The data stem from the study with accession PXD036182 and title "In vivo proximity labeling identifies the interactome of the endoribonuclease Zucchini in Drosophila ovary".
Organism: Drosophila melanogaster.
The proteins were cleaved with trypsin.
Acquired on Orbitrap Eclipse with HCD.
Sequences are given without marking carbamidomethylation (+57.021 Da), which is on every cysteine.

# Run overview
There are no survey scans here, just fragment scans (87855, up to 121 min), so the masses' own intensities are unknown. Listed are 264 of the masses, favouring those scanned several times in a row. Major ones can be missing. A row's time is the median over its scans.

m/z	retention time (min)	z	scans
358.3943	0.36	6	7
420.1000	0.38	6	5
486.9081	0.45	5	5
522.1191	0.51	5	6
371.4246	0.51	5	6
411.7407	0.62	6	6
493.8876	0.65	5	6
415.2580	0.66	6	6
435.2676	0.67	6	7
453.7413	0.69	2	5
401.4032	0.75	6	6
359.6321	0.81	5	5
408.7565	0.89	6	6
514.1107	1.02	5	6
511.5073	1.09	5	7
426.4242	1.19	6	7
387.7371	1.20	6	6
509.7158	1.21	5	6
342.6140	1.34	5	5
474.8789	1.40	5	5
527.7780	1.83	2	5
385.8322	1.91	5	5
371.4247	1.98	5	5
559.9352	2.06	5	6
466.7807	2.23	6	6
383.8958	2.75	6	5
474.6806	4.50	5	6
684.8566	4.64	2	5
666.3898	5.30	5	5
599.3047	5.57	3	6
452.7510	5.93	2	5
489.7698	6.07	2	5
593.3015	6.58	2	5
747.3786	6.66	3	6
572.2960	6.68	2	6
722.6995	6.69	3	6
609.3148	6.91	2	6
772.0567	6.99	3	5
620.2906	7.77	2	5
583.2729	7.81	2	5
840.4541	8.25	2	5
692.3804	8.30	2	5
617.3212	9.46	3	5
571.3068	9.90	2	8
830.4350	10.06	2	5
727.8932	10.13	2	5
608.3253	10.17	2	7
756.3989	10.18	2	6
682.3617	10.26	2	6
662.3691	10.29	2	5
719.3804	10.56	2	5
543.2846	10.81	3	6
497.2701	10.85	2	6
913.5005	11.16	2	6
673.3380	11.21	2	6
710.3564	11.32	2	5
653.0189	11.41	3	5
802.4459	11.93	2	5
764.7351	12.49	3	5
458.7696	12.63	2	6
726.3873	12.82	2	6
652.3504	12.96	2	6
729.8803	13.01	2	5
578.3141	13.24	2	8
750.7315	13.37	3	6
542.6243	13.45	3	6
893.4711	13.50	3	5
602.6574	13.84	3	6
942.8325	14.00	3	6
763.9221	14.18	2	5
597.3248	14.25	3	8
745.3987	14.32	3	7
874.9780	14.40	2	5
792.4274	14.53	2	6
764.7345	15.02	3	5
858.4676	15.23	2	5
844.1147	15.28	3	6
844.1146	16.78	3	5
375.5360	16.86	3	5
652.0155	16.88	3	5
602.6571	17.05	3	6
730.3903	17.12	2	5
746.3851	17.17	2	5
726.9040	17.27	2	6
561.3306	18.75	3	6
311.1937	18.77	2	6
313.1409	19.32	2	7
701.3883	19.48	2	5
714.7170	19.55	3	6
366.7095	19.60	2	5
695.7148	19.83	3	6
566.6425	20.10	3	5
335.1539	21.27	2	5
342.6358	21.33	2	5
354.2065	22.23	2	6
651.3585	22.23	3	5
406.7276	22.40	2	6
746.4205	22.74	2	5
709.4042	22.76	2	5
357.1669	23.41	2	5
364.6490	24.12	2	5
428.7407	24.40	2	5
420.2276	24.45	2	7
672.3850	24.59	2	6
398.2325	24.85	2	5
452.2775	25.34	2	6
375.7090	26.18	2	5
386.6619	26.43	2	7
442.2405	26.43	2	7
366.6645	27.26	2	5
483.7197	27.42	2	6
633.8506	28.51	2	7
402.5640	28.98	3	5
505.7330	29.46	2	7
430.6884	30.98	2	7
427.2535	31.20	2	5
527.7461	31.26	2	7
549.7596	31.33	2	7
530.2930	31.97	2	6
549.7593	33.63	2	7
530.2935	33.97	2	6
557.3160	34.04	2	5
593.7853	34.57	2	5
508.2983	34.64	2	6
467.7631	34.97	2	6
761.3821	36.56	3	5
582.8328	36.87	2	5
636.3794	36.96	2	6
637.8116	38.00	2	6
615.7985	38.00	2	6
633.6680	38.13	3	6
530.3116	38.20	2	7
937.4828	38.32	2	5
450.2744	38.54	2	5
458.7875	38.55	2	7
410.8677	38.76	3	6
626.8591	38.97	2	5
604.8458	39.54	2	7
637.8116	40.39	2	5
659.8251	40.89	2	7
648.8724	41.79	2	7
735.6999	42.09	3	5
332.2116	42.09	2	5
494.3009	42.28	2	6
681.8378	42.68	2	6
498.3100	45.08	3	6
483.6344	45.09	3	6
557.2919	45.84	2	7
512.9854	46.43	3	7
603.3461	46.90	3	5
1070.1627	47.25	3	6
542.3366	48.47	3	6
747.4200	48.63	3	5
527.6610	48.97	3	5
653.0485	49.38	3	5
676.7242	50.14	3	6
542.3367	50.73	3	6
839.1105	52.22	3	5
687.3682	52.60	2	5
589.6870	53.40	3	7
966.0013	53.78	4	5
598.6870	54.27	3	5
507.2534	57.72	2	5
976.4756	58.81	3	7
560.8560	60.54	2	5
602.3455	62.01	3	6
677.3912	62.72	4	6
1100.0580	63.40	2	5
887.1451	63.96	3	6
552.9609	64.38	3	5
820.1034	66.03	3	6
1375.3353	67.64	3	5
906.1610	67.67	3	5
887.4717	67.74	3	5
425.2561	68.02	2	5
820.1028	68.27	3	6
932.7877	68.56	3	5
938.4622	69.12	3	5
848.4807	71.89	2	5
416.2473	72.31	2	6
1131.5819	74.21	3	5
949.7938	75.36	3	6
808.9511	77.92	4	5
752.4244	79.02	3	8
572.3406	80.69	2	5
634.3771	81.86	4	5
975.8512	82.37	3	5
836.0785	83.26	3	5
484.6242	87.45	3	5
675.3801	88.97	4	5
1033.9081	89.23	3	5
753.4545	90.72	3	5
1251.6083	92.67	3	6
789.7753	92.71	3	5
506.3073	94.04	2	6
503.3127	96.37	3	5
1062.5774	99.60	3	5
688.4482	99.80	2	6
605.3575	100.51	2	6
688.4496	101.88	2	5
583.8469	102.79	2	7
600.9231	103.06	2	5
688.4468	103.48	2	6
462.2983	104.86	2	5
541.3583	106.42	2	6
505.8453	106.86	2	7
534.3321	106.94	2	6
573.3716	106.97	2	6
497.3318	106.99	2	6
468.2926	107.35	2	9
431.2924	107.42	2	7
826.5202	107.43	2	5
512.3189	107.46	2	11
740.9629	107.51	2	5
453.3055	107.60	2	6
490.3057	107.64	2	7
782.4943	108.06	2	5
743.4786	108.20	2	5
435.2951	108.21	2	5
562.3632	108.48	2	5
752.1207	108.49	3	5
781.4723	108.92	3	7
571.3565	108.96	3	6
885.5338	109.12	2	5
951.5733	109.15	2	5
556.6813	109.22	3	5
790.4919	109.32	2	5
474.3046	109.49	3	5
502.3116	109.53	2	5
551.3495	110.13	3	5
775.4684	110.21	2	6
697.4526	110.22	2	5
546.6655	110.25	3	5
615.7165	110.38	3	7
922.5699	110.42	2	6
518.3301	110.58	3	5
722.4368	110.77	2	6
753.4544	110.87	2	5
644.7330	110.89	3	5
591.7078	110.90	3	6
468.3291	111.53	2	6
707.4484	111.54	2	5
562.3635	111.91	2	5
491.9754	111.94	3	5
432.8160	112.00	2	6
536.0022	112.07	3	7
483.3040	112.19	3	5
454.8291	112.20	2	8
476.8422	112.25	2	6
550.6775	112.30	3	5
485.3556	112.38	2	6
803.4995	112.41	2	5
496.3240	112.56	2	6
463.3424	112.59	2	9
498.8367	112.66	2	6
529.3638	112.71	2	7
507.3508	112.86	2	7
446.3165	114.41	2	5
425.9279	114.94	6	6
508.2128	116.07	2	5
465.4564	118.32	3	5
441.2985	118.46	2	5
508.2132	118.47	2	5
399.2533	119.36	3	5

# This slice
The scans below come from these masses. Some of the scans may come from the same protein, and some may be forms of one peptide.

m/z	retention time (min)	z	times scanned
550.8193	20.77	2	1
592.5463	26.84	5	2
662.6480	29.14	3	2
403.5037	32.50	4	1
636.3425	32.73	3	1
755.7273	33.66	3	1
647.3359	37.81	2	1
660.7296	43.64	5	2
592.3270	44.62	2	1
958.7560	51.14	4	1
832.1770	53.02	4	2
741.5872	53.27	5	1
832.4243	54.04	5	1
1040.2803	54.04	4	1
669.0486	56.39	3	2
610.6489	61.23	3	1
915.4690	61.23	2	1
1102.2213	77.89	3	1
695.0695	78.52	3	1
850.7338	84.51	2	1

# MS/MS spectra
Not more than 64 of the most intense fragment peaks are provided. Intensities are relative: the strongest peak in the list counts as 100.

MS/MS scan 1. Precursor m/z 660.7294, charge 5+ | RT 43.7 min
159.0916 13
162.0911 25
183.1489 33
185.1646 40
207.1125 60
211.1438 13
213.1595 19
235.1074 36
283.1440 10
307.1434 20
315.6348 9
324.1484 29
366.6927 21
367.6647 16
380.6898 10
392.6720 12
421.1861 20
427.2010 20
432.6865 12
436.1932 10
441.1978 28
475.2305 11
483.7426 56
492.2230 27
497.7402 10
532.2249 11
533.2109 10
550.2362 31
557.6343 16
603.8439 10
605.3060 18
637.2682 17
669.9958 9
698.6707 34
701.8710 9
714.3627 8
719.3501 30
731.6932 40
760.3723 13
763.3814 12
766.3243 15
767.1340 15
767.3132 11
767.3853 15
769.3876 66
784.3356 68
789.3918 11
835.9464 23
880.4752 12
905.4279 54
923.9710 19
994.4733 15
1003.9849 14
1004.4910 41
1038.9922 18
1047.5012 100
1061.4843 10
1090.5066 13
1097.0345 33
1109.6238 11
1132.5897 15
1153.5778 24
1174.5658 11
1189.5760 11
First choice: FSPNHSNPIIVSCGWDRTVKVWNLANCK
Conf.: high
From: Small ribosomal subunit protein RACK1 (Rack1, O18640)
Explained peaks:
* 159.09 = W immonium
* 183.15 = int PI-CO
* 185.16 = int IV-CO
* 207.11 = a2
* 211.14 = int PI
* 213.16 = int IV
* 235.11 = b2
* 307.14 = y2
* 392.67 = b7^2
* 421.19 = y3
* 432.69 = b8-NH3^2
* 436.19 = int SPNH
* 441.20 = b8^2
* 492.22 = y4
* 497.74 = b9^2
* 550.24 = int PNHSN
* 605.31 = y5
* 698.67 = y17^3
* 719.35 = y6
* 731.69 = y18^3
* 766.32 = b7-H2O
* 767.31 = b7-NH3
* 769.39 = y19^3
* 784.34 = b7
* 905.43 = y7
* 923.97 = y15^2
* 994.47 = b9
* 1003.98 = y16^2
* 1004.49 = y8
* 1038.99 = y17-NH3^2
* 1047.50 = y17^2
* 1097.03 = y18^2
* 1132.59 = y9
* 1153.58 = y19^2
* 1189.58 = b21-NH3^2

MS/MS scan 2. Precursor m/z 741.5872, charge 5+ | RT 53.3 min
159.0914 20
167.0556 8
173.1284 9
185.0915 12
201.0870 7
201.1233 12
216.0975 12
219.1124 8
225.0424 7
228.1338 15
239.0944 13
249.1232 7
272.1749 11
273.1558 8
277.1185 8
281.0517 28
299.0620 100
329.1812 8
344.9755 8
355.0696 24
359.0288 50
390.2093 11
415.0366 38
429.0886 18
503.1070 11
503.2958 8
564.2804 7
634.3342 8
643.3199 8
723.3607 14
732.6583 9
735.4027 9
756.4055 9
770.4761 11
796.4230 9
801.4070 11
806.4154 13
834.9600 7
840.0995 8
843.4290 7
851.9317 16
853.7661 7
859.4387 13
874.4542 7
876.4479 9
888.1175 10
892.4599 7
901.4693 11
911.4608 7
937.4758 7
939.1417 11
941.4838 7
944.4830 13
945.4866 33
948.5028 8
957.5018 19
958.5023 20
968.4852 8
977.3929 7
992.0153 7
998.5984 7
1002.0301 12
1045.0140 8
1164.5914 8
First choice: no confident match

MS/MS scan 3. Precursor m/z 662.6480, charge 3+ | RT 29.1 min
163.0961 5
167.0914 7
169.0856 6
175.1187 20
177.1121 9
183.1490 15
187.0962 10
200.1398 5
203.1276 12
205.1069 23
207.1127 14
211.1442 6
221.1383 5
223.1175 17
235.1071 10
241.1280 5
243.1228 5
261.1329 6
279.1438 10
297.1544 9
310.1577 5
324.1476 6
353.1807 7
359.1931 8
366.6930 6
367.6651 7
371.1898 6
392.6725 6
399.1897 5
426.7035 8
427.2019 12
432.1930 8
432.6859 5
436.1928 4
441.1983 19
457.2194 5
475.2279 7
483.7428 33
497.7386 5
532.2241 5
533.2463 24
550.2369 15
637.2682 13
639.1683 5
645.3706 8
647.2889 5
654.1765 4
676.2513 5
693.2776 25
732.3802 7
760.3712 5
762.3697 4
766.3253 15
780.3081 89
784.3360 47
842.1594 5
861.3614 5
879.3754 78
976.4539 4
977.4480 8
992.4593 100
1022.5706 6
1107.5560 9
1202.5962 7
Relative to scan 1, the neutral mass is about 1313.69 Da lighter. Recurring here: that scan's b2, b7, b7^2, b8^2 and b9^2.
First choice: FSPNHSNPIIVSCGWDR
Conf.: high
From: Small ribosomal subunit protein RACK1 (Rack1, O18640)
Explained peaks:
* 175.12 = y1
* 183.15 = int PI-CO
* 207.11 = a2
* 211.14 = int PI
* 235.11 = b2
* 392.67 = b7^2
* 432.19 = b8-H2O^2
* 432.69 = b8-NH3^2
* 436.19 = int SPNH
* 441.20 = b8^2
* 497.74 = b9^2
* 533.25 = y4
* 550.24 = int PNHSN
* 647.29 = int PNHSNP
* 676.25 = y5-NH3
* 693.28 = y5
* 766.33 = b7-H2O
* 780.31 = y6
* 784.34 = b7
* 861.36 = y7-H2O
* 879.38 = y7
* 976.45 = b9-H2O
* 977.45 = b9-NH3
* 992.46 = y8
* 1107.56 = b10
* 1202.60 = y10

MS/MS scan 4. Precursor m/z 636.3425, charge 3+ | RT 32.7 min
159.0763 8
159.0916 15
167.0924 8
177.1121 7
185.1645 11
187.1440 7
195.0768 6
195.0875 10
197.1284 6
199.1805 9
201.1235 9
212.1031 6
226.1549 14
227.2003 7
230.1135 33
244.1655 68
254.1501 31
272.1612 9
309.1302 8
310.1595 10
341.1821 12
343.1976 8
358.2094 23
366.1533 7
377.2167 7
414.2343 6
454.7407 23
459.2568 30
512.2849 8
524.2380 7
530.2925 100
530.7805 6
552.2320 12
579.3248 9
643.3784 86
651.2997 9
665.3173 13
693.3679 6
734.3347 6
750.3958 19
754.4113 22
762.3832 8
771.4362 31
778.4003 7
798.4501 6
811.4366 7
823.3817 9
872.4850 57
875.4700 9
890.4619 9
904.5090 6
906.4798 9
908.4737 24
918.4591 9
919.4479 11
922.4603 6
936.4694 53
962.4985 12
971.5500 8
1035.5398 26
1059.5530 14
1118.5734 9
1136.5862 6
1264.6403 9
First choice: GTLIGHNGWVTQIATNPK
Conf.: high
From: Small ribosomal subunit protein RACK1 (Rack1, O18640)
Explained peaks:
* 159.08 = b2
* 159.09 = W immonium
* 167.09 = int GH-CO
* 195.09 = int GH
* 201.12 = int VT
* 212.10 = int NP
* 226.15 = y2-H2O
* 230.11 = int TQ
* 244.17 = y2
* 254.15 = b3-H2O
* 272.16 = b3
* 309.13 = int GHN
* 341.18 = y3-NH3
* 343.20 = int TQI
* 358.21 = y3
* 366.15 = int GHNG
* 377.22 = y7-H2O^2
* 414.23 = int TQIA
* 459.26 = y4
* 512.28 = y5-H2O
* 530.29 = y5
* 579.32 = b6
* 643.38 = y6
* 693.37 = b7
* 750.40 = b8
* 754.41 = y7-NH3
* 771.44 = y7
* 872.49 = y8
* 908.47 = a9
* 918.46 = b9-H2O
* 919.45 = b9-NH3
* 936.47 = b9
* 971.55 = y9
* 1035.54 = b10
* 1118.57 = b11-H2O
* 1136.59 = b11
* 1264.64 = b12

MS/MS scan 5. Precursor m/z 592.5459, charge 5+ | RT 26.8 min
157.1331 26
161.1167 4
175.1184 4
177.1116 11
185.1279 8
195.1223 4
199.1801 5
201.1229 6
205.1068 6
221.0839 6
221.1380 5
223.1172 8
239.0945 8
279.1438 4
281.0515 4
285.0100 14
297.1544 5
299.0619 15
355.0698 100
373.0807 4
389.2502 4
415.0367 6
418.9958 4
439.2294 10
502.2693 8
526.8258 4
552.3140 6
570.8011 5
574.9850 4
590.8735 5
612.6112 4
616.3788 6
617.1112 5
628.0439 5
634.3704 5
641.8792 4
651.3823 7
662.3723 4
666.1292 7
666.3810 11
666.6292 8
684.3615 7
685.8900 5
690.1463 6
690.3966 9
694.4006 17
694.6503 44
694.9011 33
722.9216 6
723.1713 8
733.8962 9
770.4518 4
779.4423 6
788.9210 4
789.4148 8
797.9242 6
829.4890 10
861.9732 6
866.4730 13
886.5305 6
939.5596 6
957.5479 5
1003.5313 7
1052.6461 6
First choice: ALIELREKGLIKQVVQHHSQVIYTR
Conf.: high
From: Small ribosomal subunit protein eS25 (RpS25, P48588)
Explained peaks:
* 157.13 = a2
* 175.12 = y1
* 185.13 = b2
* 439.23 = y3
* 502.27 = y8^2
* 552.31 = y4
* 570.80 = y9^2
* 574.99 = y14^3
* 651.38 = y5
* 684.36 = y11^2
* 733.90 = y12^2
* 779.44 = y6
* 788.92 = y13-H2O^2
* 789.41 = y13-NH3^2
* 797.92 = y13^2
* 861.97 = y14^2
* 866.47 = y7
* 1003.53 = y8

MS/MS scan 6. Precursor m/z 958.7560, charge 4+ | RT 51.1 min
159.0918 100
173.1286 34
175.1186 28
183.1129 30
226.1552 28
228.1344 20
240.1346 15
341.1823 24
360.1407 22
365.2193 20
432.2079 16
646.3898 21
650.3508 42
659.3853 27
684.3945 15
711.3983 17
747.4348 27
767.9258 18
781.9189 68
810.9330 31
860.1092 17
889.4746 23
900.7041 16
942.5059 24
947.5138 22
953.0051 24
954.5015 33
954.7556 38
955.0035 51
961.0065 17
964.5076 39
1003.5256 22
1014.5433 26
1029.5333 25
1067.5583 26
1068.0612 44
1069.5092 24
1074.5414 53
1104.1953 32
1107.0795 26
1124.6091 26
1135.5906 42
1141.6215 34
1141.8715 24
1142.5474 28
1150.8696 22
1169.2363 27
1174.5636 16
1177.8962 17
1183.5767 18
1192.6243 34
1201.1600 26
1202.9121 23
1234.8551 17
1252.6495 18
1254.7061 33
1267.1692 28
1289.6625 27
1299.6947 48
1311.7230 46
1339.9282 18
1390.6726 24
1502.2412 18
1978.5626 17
First choice: (+42.01)-SETLQLRGTLIGHNGWVTQIATNPKDPDTIISASR
Conf.: fairly high
From: Small ribosomal subunit protein RACK1 (Rack1, O18640)
Explained peaks:
* 159.09 = W immonium
* 175.12 = y1
* 226.16 = int PK
* 341.18 = int PKD
* 360.14 = b3
* 365.22 = y7-H2O^2
* 646.39 = y6
* 650.35 = y12^2
* 747.43 = y7
* 781.92 = b14^2
* 860.11 = y24^3
* 953.01 = b17^2
* 954.50 = prec-NH3^4
* 954.76 = prec-NH3^4 isotope
* 955.00 = prec-NH3^4 2nd isotope
* 964.51 = y18^2
* 1003.53 = b18^2
* 1067.56 = b19^2
* 1068.06 = b19^2 isotope
* 1074.54 = y10
* 1107.08 = y20^2
* 1124.61 = b10-NH3
* 1135.59 = y21^2
* 1141.62 = b10
* 1192.62 = y22^2
* 1254.71 = b11
* 1267.17 = b23^2
* 1289.66 = y24^2
* 1299.69 = y12
* 1311.72 = b12

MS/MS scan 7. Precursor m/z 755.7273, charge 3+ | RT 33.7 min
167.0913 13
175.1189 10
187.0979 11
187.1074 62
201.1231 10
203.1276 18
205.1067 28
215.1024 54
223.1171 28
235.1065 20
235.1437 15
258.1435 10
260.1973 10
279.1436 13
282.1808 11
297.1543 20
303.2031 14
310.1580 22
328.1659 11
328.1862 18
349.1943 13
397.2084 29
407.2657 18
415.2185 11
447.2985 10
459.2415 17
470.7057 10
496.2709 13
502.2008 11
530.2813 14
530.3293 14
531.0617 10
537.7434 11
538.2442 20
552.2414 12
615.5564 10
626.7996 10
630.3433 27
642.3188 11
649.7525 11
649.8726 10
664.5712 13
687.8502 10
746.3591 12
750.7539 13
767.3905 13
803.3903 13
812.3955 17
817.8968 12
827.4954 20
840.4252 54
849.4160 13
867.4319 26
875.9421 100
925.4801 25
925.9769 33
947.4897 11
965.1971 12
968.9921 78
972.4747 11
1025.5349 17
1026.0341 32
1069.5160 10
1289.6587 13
First choice: DVLSVAFSADNRQIVSGSRDK with an M+1 precursor
Conf.: fairly high
From: Small ribosomal subunit protein RACK1 (Rack1, O18640)
Explained peaks:
* 187.11 = a2
* 201.12 = int LS
* 215.10 = b2
* 235.11 = int FS
* 258.14 = int SVA
* 328.19 = b3
* 397.21 = b4-H2O
* 415.22 = b4
* 496.27 = b5-H2O
* 630.34 = y11^2
* 687.85 = y12^2
* 840.43 = y15^2
* 867.43 = y16-NH3^2
* 875.94 = y16^2
* 925.48 = y17^2
* 925.98 = y17^2 isotope
* 968.99 = y18^2
* 1025.53 = y19^2
* 1026.03 = y19^2 isotope

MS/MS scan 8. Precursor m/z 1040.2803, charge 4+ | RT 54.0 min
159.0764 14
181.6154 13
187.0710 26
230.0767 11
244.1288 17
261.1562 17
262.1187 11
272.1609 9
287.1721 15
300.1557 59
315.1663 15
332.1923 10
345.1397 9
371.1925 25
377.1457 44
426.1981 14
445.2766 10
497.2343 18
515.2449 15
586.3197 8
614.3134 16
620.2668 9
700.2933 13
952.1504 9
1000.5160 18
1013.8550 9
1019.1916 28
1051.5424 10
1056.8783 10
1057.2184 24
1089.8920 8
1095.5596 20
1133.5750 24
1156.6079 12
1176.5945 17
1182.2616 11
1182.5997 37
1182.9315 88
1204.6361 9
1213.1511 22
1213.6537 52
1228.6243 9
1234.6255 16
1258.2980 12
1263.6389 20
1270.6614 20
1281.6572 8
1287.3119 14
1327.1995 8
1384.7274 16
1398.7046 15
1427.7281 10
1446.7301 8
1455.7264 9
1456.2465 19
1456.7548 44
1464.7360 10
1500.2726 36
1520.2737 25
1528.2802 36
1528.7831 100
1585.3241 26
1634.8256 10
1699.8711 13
First choice: DAIASGVFNDLGSGSNIDLCVIRKGSVEYLRNYELANK
Conf.: fairly high
From: Proteasome subunit beta (Prosbeta2, Q9VUJ1)
Explained peaks:
* 159.08 = a2
* 187.07 = b2
* 244.13 = y2-NH3
* 261.16 = y2
* 272.16 = a3
* 300.16 = b3
* 315.17 = y3-NH3
* 332.19 = y3
* 371.19 = b4
* 377.15 = int FND
* 445.28 = y4
* 497.23 = b6-H2O
* 515.24 = b6
* 586.32 = a7
* 614.31 = b7
* 1019.19 = y27^3
* 1056.88 = y28^3
* 1057.22 = y28^3 isotope
* 1156.61 = y19^2
* 1182.26 = y31^3
* 1182.60 = y31^3 isotope
* 1182.93 = y31^3 2nd isotope
* 1204.64 = y20-NH3^2
* 1213.15 = y20^2
* 1213.65 = y20^2 isotope
* 1270.66 = y21^2
* 1327.20 = y22^2
* 1427.73 = y24^2
* 1456.25 = y25^2
* 1456.75 = y25^2 isotope
* 1528.28 = y27^2
* 1528.78 = y27^2 isotope

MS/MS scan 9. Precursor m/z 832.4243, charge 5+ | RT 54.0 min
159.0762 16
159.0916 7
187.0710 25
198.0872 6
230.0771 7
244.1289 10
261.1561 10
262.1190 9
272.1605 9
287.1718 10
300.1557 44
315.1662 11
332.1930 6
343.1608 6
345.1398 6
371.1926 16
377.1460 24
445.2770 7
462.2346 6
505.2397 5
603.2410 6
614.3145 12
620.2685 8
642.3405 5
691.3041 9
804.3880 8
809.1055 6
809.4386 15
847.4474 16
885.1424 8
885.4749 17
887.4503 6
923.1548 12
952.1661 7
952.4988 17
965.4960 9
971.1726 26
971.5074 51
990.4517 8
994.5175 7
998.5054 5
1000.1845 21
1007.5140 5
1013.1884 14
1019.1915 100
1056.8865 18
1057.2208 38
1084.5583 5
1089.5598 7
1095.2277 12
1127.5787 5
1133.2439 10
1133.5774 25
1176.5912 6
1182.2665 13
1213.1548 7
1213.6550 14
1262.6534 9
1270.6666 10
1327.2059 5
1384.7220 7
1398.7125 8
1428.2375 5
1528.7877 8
The same neutral mass as scan 8, at another charge and at about the same time. The peaks in common include that scan's y3, y4, y20^2, y21^2, y22^2, y27^3, y28^3 and y31^3.
First choice: DAIASGVFNDLGSGSNIDLCVIRKGSVEYLRNYELANK
Conf.: high
From: Proteasome subunit beta (Prosbeta2, Q9VUJ1)
Explained peaks:
* 159.08 = a2
* 187.07 = b2
* 230.08 = int ND
* 244.13 = y2-NH3
* 261.16 = y2
* 262.12 = int FN
* 272.16 = a3
* 300.16 = b3
* 315.17 = y3-NH3
* 332.19 = y3
* 343.16 = int NDL
* 371.19 = b4
* 377.15 = int FND
* 445.28 = y4
* 614.31 = b7
* 642.34 = y10^2
* 809.11 = y20^3
* 809.44 = y20^3 isotope
* 847.45 = y21^3
* 885.14 = y22^3
* 885.47 = y22^3 isotope
* 923.15 = y23^3
* 952.17 = y24^3
* 952.50 = y24^3 isotope
* 971.17 = y25^3
* 971.51 = y25^3 isotope
* 990.45 = b10
* 1000.18 = y26^3
* 1019.19 = y27^3
* 1056.89 = y28^3
* 1057.22 = y28^3 isotope
* 1095.23 = y29^3
* 1133.24 = y30^3
* 1133.58 = y30^3 isotope
* 1182.27 = y31^3
* 1213.15 = y20^2
* 1213.66 = y20^2 isotope
* 1270.67 = y21^2
* 1327.21 = y22^2

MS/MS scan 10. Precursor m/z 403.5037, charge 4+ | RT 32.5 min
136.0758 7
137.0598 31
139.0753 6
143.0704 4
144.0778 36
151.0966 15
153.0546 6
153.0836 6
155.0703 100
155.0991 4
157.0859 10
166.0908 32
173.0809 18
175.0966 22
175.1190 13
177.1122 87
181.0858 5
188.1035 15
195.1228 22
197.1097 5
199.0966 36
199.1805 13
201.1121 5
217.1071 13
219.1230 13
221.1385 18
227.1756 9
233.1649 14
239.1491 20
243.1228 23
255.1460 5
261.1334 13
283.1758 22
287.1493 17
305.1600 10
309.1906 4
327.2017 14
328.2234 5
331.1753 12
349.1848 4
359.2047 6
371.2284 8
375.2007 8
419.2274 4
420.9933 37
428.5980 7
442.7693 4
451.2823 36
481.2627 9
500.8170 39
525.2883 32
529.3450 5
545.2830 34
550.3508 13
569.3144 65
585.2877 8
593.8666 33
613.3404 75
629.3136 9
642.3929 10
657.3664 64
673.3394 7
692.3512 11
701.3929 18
First choice: LITPSVVSERLKIR
Conf.: fairly high
From: Small ribosomal subunit protein eS25 (RpS25, P48588)
Explained peaks:
* 175.12 = y1
* 199.18 = a2
* 227.18 = b2
* 328.22 = b3
* 428.60 = y11^3
* 442.77 = y7-NH3^2
* 451.28 = y7^2
* 500.82 = y8^2
* 550.35 = y9^2
* 593.87 = y10^2
* 642.39 = y11^2

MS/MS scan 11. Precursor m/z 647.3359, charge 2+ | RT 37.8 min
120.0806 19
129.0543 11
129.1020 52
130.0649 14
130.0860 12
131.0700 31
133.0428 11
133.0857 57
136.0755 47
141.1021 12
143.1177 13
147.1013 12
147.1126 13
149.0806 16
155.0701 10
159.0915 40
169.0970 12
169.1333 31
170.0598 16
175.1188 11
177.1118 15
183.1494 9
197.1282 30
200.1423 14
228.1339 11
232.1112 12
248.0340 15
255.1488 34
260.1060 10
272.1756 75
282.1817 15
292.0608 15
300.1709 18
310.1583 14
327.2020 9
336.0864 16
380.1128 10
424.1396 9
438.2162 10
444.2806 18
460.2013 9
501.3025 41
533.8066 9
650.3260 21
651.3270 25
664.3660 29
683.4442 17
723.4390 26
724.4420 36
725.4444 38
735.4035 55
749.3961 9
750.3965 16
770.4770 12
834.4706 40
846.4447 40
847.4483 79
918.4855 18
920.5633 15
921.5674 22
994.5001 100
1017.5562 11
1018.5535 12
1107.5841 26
First choice: WLCVAYGPSIK
Conf.: high
From: Small ribosomal subunit protein RACK1 (Rack1, O18640)
Explained peaks:
* 129.10 = y1-H2O
* 130.09 = y1-NH3
* 133.04 = C(cam) immonium
* 136.08 = Y immonium
* 147.11 = y1
* 159.09 = W immonium
* 272.18 = a2
* 300.17 = b2
* 444.28 = y4
* 460.20 = b3
* 501.30 = y5
* 664.37 = y6
* 735.40 = y7
* 834.47 = y8
* 994.50 = y9
* 1107.58 = y10

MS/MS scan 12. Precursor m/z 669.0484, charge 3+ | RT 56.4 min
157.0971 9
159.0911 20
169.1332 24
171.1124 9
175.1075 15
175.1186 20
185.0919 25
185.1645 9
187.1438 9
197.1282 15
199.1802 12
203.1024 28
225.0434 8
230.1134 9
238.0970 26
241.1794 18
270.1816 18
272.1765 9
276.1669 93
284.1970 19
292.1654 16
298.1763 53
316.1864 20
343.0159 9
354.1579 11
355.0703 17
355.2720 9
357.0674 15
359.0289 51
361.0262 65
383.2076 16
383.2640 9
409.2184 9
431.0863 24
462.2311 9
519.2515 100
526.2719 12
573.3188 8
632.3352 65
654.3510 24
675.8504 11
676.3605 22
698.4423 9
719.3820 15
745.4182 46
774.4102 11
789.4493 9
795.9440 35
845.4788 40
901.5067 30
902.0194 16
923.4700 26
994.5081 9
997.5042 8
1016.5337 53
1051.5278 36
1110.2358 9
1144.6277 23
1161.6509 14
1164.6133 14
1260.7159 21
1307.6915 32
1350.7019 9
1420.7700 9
First choice: TTIVGIIYKDGVILGADTR
Conf.: high
From: Proteasome subunit beta (Prosbeta2, Q9VUJ1)
Explained peaks:
* 157.10 = int VG
* 171.11 = int GI
* 175.11 = a2
* 175.12 = y1
* 185.09 = b2-H2O
* 203.10 = b2
* 270.18 = int IVG
* 276.17 = y2
* 284.20 = int GII
* 292.17 = int YK
* 298.18 = b3-H2O
* 316.19 = b3
* 383.26 = int IVGI
* 462.23 = y4
* 519.25 = y5
* 632.34 = y6
* 654.35 = y12^2
* 698.44 = b7
* 745.42 = y7
* 795.94 = y15^2
* 845.48 = y16^2
* 901.51 = y9
* 902.02 = y17^2
* 1016.53 = y10
* 1144.63 = y11
* 1161.65 = b11
* 1260.72 = b12
* 1307.69 = y12
* 1420.77 = y13

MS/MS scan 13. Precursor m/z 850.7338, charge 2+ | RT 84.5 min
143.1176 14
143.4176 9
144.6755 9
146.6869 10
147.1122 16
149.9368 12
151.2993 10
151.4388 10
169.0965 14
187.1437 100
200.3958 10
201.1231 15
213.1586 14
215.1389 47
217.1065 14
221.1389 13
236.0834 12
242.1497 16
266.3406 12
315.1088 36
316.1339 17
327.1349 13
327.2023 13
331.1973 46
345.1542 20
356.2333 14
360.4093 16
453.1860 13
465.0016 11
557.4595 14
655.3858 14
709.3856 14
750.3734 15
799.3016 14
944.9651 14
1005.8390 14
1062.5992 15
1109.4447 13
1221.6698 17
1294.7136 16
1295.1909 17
First choice: no reliable match

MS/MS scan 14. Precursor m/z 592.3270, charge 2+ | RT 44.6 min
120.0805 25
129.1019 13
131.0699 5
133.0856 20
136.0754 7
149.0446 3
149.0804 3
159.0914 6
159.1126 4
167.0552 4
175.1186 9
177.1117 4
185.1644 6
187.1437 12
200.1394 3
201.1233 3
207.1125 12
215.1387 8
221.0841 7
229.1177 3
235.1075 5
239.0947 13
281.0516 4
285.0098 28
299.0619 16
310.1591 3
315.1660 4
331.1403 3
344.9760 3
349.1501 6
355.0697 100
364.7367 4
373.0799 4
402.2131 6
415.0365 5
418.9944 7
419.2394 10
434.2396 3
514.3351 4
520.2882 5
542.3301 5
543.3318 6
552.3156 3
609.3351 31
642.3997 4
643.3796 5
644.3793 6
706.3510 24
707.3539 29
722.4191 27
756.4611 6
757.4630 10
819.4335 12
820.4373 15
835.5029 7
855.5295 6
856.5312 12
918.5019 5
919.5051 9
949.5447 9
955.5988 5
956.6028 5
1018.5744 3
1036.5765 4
First choice: FSNLLGTIYR
Conf.: high
From: LD10780p (Dmel\CG12325, Q5U0X8)
Explained peaks:
* 120.08 = F immonium
* 136.08 = Y immonium
* 175.12 = y1
* 207.11 = a2
* 235.11 = b2
* 315.17 = int SNL
* 331.14 = b3-H2O
* 349.15 = b3
* 434.24 = y3-NH3
* 552.32 = y4
* 609.34 = y5
* 722.42 = y6
* 835.50 = y7
* 949.54 = y8
* 1018.57 = y9-H2O
* 1036.58 = y9
Probable second peptide in the scan: TLVKNSIVVIDATPFR/3 at m/z 591.68, with b2 215.14, y3 419.24, y4 520.29, b6 643.38, y6 706.35, b7 756.46, y7 819.43, b8 855.53, y8 918.50

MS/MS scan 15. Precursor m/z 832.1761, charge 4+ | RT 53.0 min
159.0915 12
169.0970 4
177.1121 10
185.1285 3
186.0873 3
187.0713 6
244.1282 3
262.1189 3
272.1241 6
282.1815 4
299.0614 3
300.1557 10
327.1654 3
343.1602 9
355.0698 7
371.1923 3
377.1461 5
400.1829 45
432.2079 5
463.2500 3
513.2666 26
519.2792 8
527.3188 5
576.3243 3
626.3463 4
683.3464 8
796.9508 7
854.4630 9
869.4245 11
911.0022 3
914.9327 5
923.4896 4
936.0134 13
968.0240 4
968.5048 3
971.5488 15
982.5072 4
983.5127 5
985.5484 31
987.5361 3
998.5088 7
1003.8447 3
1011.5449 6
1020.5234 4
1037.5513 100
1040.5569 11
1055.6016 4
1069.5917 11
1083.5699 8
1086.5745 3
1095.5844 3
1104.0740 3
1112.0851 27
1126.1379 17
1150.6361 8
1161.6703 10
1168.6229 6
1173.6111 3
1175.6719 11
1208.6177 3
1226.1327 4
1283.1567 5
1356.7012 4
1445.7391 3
Relative to scan 9, the neutral mass is about 832.41 Da lighter. Recurring here: scan 9's b2, b3 and b4. Shifted by that mass, divided by the ion's charge: scan 9's y20^2 to 796.95 (y13^2 here), y21^2 to 854.46 (y14^2 here), y22^2 to 911.00 (y15^2 here).
First choice: DAIASGVFNDLGSGSNIDLCVIRKGSVEYLR
Conf.: fairly high
From: Proteasome subunit beta (Prosbeta2, Q9VUJ1)
Explained peaks:
* 187.07 = b2
* 300.16 = b3
* 371.19 = b4
* 796.95 = y13^2
* 854.46 = y14^2
* 911.00 = y15^2
* 968.02 = y16^2
* 1011.54 = y17^2
* 1083.57 = y19^2
* 1112.09 = y20^2
* 1168.62 = y21^2
* 1226.13 = y22^2
* 1283.16 = y23^2
* 1356.70 = y24^2

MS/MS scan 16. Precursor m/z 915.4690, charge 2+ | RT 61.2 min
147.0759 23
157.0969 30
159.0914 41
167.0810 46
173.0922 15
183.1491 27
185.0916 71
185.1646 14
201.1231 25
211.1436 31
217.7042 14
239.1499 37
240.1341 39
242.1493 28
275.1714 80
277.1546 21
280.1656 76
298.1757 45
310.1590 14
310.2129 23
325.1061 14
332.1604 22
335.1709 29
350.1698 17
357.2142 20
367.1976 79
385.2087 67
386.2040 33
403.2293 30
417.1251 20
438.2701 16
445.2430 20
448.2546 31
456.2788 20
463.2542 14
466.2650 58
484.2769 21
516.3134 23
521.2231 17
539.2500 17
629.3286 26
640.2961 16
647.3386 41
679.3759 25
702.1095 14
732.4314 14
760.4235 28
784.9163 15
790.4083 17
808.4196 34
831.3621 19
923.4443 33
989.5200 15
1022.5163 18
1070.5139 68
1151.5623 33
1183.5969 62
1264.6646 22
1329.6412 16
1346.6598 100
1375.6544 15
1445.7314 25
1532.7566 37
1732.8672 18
First choice: PSLSVYLFDEYLQKQ
Conf.: high
From: Ferritin light chain (Fer2LCH, Q9VA83)
Explained peaks:
* 147.08 = y1
* 157.10 = a2
* 167.08 = b2-H2O
* 185.09 = b2
* 201.12 = int SL
* 242.15 = int LQ
* 275.17 = y2
* 277.15 = int YL
* 280.17 = b3-H2O
* 298.18 = b3
* 332.16 = int SVY-H2O
* 350.17 = int SVY
* 357.21 = a4
* 367.20 = b4-H2O
* 385.21 = b4
* 386.20 = y3-NH3
* 403.23 = y3
* 456.28 = a5
* 463.25 = int LSVY
* 466.27 = b5-H2O
* 484.28 = b5
* 516.31 = y4
* 521.22 = int DEYL
* 539.25 = int YLFD
* 629.33 = b6-H2O
* 647.34 = b6
* 679.38 = y5
* 732.43 = a7
* 760.42 = b7
* 790.41 = y6-H2O
* 808.42 = y6
* 923.44 = y7
* 1022.52 = b9
* 1070.51 = y8
* 1151.56 = b10
* 1183.60 = y9
* 1329.64 = y10-NH3
* 1346.66 = y10
* 1445.73 = y11
* 1532.76 = y12
* 1732.87 = y14

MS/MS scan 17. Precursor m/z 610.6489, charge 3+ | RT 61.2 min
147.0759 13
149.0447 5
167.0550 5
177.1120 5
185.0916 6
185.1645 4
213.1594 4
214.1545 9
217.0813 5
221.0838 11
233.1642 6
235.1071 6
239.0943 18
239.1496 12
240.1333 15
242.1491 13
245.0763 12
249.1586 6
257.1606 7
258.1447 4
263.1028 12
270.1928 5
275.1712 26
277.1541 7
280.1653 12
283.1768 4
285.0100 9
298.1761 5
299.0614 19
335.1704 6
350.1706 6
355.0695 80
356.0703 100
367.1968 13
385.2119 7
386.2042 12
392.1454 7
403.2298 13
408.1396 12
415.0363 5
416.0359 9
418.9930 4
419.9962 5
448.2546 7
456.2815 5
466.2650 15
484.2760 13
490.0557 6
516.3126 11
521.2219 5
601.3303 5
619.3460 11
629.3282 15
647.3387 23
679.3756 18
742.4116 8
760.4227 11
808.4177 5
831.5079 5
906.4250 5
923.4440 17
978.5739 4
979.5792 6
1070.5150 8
Same neutral mass as scan 16, at another charge and at about the same time. The peaks in common include that scan's y1, y2, y3, y4, y5, y6, y7 and y8.
First choice: PSLSVYLFDEYLQKQ
Conf.: high
From: Ferritin light chain (Fer2LCH, Q9VA83)
Explained peaks:
* 147.08 = y1
* 185.09 = b2
* 257.16 = y2-H2O
* 258.14 = y2-NH3
* 275.17 = y2
* 280.17 = b3-H2O
* 298.18 = b3
* 350.17 = int SVY
* 367.20 = b4-H2O
* 385.21 = b4
* 386.20 = y3-NH3
* 392.15 = int FDE
* 403.23 = y3
* 408.14 = int DEY
* 456.28 = a5
* 466.27 = b5-H2O
* 484.28 = b5
* 516.31 = y4
* 521.22 = int DEYL
* 619.35 = a6
* 629.33 = b6-H2O
* 647.34 = b6
* 679.38 = y5
* 742.41 = b7-H2O
* 760.42 = b7
* 808.42 = y6
* 906.43 = y7-NH3
* 923.44 = y7
* 1070.52 = y8

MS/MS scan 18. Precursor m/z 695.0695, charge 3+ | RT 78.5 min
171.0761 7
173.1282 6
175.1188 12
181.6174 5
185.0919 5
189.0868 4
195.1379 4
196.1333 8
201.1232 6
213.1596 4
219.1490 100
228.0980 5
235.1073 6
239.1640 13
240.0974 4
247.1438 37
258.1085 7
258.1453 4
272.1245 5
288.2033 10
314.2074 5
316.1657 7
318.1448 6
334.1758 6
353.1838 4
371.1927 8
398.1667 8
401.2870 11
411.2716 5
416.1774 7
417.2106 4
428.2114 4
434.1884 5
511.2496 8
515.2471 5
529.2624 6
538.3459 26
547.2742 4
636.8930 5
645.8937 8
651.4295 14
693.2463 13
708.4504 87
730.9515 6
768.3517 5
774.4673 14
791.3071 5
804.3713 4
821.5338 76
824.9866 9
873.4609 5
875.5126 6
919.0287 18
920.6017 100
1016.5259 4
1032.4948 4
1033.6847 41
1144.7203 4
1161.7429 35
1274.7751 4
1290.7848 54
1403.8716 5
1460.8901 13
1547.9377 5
First choice: VFSTTSGIEQIVLGLHIIR
Conf.: high
From: U6 snRNA-associated Sm-like protein LSm8 (l(3)neo7, Q9W087)
Explained peaks:
* 171.08 = int ST-H2O
* 175.12 = y1
* 189.09 = int ST
* 213.16 = int IV
* 219.15 = a2
* 235.11 = int FS
* 240.10 = int EQ-H2O
* 247.14 = b2
* 258.11 = int EQ
* 258.15 = int SGI
* 288.20 = y2
* 316.17 = b3-H2O
* 334.18 = b3
* 353.18 = int IEQ-H2O
* 371.19 = int IEQ
* 401.29 = y3
* 411.27 = y7^2
* 417.21 = b4-H2O
* 428.21 = int GIEQ
* 538.35 = y4
* 636.89 = y11-H2O^2
* 645.89 = y11^2
* 651.43 = y5
* 708.45 = y6
* 730.95 = y13^2
* 774.47 = y14^2
* 821.53 = y7
* 824.99 = y15^2
* 875.51 = y16^2
* 919.03 = y17^2
* 920.60 = y8
* 1032.49 = b10-H2O
* 1033.68 = y9
* 1144.72 = y10-NH3
* 1161.74 = y10
* 1290.78 = y11
* 1403.87 = y12
* 1460.89 = y13
* 1547.94 = y14

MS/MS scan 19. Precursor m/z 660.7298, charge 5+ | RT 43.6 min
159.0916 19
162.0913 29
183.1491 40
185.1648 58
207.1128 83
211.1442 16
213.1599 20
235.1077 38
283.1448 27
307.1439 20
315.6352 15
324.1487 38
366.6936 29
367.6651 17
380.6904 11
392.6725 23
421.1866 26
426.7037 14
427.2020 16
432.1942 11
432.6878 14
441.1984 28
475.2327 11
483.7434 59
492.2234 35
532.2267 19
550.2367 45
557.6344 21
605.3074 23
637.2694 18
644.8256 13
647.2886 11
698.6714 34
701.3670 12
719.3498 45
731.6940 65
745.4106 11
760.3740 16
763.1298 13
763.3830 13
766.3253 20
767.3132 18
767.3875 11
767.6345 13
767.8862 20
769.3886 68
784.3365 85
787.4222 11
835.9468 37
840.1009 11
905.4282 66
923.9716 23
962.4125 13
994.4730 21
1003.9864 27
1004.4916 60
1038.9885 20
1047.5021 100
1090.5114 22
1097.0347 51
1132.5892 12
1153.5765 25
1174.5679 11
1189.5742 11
Same precursor as scan 1 and at about the same time. The peaks in common include scan 1's y15^2, y16^2, y17^2, y17^3, y18^2, y18^3, y19^2 and y19^3.
First choice: FSPNHSNPIIVSCGWDRTVKVWNLANCK
Conf.: high
From: Small ribosomal subunit protein RACK1 (Rack1, O18640)
Explained peaks:
* 159.09 = W immonium
* 183.15 = int PI-CO
* 185.16 = int IV-CO
* 207.11 = a2
* 211.14 = int PI
* 213.16 = int IV
* 235.11 = b2
* 307.14 = y2
* 392.67 = b7^2
* 421.19 = y3
* 432.19 = b8-H2O^2
* 432.69 = b8-NH3^2
* 441.20 = b8^2
* 492.22 = y4
* 550.24 = int PNHSN
* 605.31 = y5
* 647.29 = int PNHSNP
* 698.67 = y17^3
* 719.35 = y6
* 731.69 = y18^3
* 766.33 = b7-H2O
* 767.31 = b7-NH3
* 769.39 = y19^3
* 784.34 = b7
* 905.43 = y7
* 923.97 = y15^2
* 994.47 = b9
* 1003.99 = y16^2
* 1004.49 = y8
* 1038.99 = y17-NH3^2
* 1047.50 = y17^2
* 1097.03 = y18^2
* 1132.59 = y9
* 1153.58 = y19^2

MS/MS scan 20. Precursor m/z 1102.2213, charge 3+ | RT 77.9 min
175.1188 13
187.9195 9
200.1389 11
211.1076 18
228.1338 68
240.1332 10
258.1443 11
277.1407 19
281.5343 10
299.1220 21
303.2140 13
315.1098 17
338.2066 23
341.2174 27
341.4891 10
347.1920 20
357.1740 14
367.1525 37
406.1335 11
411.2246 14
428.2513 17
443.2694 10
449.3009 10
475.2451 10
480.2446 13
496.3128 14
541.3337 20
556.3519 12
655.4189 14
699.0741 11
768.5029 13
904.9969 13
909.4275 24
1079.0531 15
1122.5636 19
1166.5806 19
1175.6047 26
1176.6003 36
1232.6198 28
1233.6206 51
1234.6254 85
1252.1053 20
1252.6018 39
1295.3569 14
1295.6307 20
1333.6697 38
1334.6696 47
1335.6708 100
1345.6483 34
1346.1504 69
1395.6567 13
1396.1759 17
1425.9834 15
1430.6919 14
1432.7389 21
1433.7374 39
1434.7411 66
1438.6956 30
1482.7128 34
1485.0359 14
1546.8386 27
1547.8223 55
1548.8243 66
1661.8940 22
First choice: LNLSSVTEESSFQAFLRTAELAGTEFQAEK with an M+1 precursor
Conf.: fairly high
From: Large subunit GTPase 1 homolog (Ns3, Q9W590)
Explained peaks:
* 200.14 = a2
* 211.11 = b2-NH3
* 228.13 = b2
* 258.14 = y2-H2O
* 341.22 = b3
* 347.19 = y3
* 411.22 = b4-NH3
* 428.25 = b4
* 475.25 = y4
* 909.43 = y8
* 1079.05 = y19^2
* 1122.56 = y20^2
* 1345.65 = y24^2
* 1346.15 = y24^2 isotope
* 1438.70 = y26^2

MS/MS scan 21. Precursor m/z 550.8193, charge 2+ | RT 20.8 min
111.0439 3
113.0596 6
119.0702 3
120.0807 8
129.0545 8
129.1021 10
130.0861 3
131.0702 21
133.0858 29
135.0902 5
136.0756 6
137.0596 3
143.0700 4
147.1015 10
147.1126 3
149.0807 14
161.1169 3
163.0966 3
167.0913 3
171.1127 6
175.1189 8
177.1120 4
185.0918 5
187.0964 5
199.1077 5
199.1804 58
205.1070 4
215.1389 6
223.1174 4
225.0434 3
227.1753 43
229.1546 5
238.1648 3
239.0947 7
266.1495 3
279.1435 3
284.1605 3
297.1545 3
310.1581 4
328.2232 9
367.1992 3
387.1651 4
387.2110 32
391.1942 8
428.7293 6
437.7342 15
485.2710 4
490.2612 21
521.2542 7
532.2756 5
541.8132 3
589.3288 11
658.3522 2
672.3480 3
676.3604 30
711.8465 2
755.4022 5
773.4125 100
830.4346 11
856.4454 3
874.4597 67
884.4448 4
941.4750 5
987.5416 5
Against scan 10, this peptide measures about 510.36 Da lighter. Recurring here: scan 10's b2, b3 and y1. Moved by the same mass, divided by the ion's charge: that scan's y11^2 to 387.21 (y7^2 here).
First choice: LITPSVVSER
Conf.: high
From: Small ribosomal subunit protein eS25 (RpS25, P48588)
Explained peaks:
* 171.11 = int TP-CO
* 175.12 = y1
* 185.09 = int PS
* 199.11 = int TP
* 199.18 = a2
* 215.14 = int IT
* 227.18 = b2
* 266.15 = int PSV-H2O
* 284.16 = int PSV
* 328.22 = b3
* 387.21 = y7^2
* 391.19 = y3
* 428.73 = y8-H2O^2
* 437.73 = y8^2
* 485.27 = y9-H2O^2
* 490.26 = y4
* 541.81 = prec-H2O^2
* 589.33 = y5
* 658.35 = y6-H2O
* 676.36 = y6
* 755.40 = y7-H2O
* 773.41 = y7
* 856.45 = y8-H2O
* 874.46 = y8
* 987.54 = y9

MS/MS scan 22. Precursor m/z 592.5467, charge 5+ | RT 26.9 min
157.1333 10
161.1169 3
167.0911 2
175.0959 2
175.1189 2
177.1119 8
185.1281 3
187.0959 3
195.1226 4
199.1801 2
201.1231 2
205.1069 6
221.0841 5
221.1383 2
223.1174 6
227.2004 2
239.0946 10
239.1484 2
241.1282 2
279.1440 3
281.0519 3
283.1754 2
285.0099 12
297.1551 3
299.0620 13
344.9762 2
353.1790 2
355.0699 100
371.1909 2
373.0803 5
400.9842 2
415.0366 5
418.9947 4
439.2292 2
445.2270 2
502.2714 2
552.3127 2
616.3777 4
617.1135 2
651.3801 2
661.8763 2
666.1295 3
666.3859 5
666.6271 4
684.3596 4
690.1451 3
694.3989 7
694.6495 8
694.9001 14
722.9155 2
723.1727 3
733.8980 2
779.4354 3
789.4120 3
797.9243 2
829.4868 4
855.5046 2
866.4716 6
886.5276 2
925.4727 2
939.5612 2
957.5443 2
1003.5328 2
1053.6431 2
Same precursor as scan 5 and at about the same time. Recurring here: scan 5's y5, y6, y7, y8, y8^2, y11^2, y12^2 and y13^2.
First choice: ALIELREKGLIKQVVQHHSQVIYTR
Conf.: fairly high
From: Small ribosomal subunit protein eS25 (RpS25, P48588)
Explained peaks:
* 157.13 = a2
* 175.12 = y1
* 185.13 = b2
* 439.23 = y3
* 502.27 = y8^2
* 552.31 = y4
* 651.38 = y5
* 684.36 = y11^2
* 733.90 = y12^2
* 779.44 = y6
* 789.41 = y13-NH3^2
* 797.92 = y13^2
* 866.47 = y7
* 1003.53 = y8

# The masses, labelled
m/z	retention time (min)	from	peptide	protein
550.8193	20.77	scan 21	LITPSVVSER	RpS25
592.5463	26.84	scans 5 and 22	ALIELREKGLIKQVVQHHSQVIYTR	RpS25
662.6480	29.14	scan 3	FSPNHSNPIIVSCGWDR	Rack1
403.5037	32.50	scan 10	LITPSVVSERLKIR	RpS25
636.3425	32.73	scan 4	GTLIGHNGWVTQIATNPK	Rack1
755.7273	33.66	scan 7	DVLSVAFSADNRQIVSGSRDK with an M+1 precursor	Rack1
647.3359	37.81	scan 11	WLCVAYGPSIK	Rack1
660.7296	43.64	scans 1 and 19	FSPNHSNPIIVSCGWDRTVKVWNLANCK	Rack1
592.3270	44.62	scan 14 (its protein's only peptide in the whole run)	FSNLLGTIYR	LD10780p (Q5U0X8) (rests on one peptide)
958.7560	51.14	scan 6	(+42.01)-SETLQLRGTLIGHNGWVTQIATNPKDPDTIISASR	Rack1
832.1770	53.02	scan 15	DAIASGVFNDLGSGSNIDLCVIRKGSVEYLR	Prosbeta2
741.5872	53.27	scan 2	unknown	-
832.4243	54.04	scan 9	DAIASGVFNDLGSGSNIDLCVIRKGSVEYLRNYELANK	Prosbeta2
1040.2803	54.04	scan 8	DAIASGVFNDLGSGSNIDLCVIRKGSVEYLRNYELANK	Prosbeta2
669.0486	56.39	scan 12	TTIVGIIYKDGVILGADTR	Prosbeta2
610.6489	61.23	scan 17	PSLSVYLFDEYLQKQ	Fer2LCH
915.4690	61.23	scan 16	PSLSVYLFDEYLQKQ	Fer2LCH
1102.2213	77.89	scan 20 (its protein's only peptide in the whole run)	LNLSSVTEESSFQAFLRTAELAGTEFQAEK with an M+1 precursor	Ns3 (rests on one peptide)
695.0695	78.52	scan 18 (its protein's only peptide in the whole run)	VFSTTSGIEQIVLGLHIIR	l(3)neo7 (rests on one peptide)
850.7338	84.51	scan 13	unknown	-

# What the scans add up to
- Scans 1, 3, 4, 6, 7, 11 and 19: 6 peptides of Small ribosomal subunit protein RACK1 (Rack1, O18640). These scans cover residues 2-36, 108-128, 157-184 and 248-258 of its 318 residues.
- Scans 5, 10, 21 and 22: 3 peptides of Small ribosomal subunit protein eS25 (RpS25, P48588). These scans cover residues 66-79 and 86-110 of its 117 residues.
- Scans 8, 9, 12 and 15: 3 peptides of Proteasome subunit beta (Prosbeta2, Q9VUJ1). These scans cover residues 40-58 and 196-233 of its 272 residues.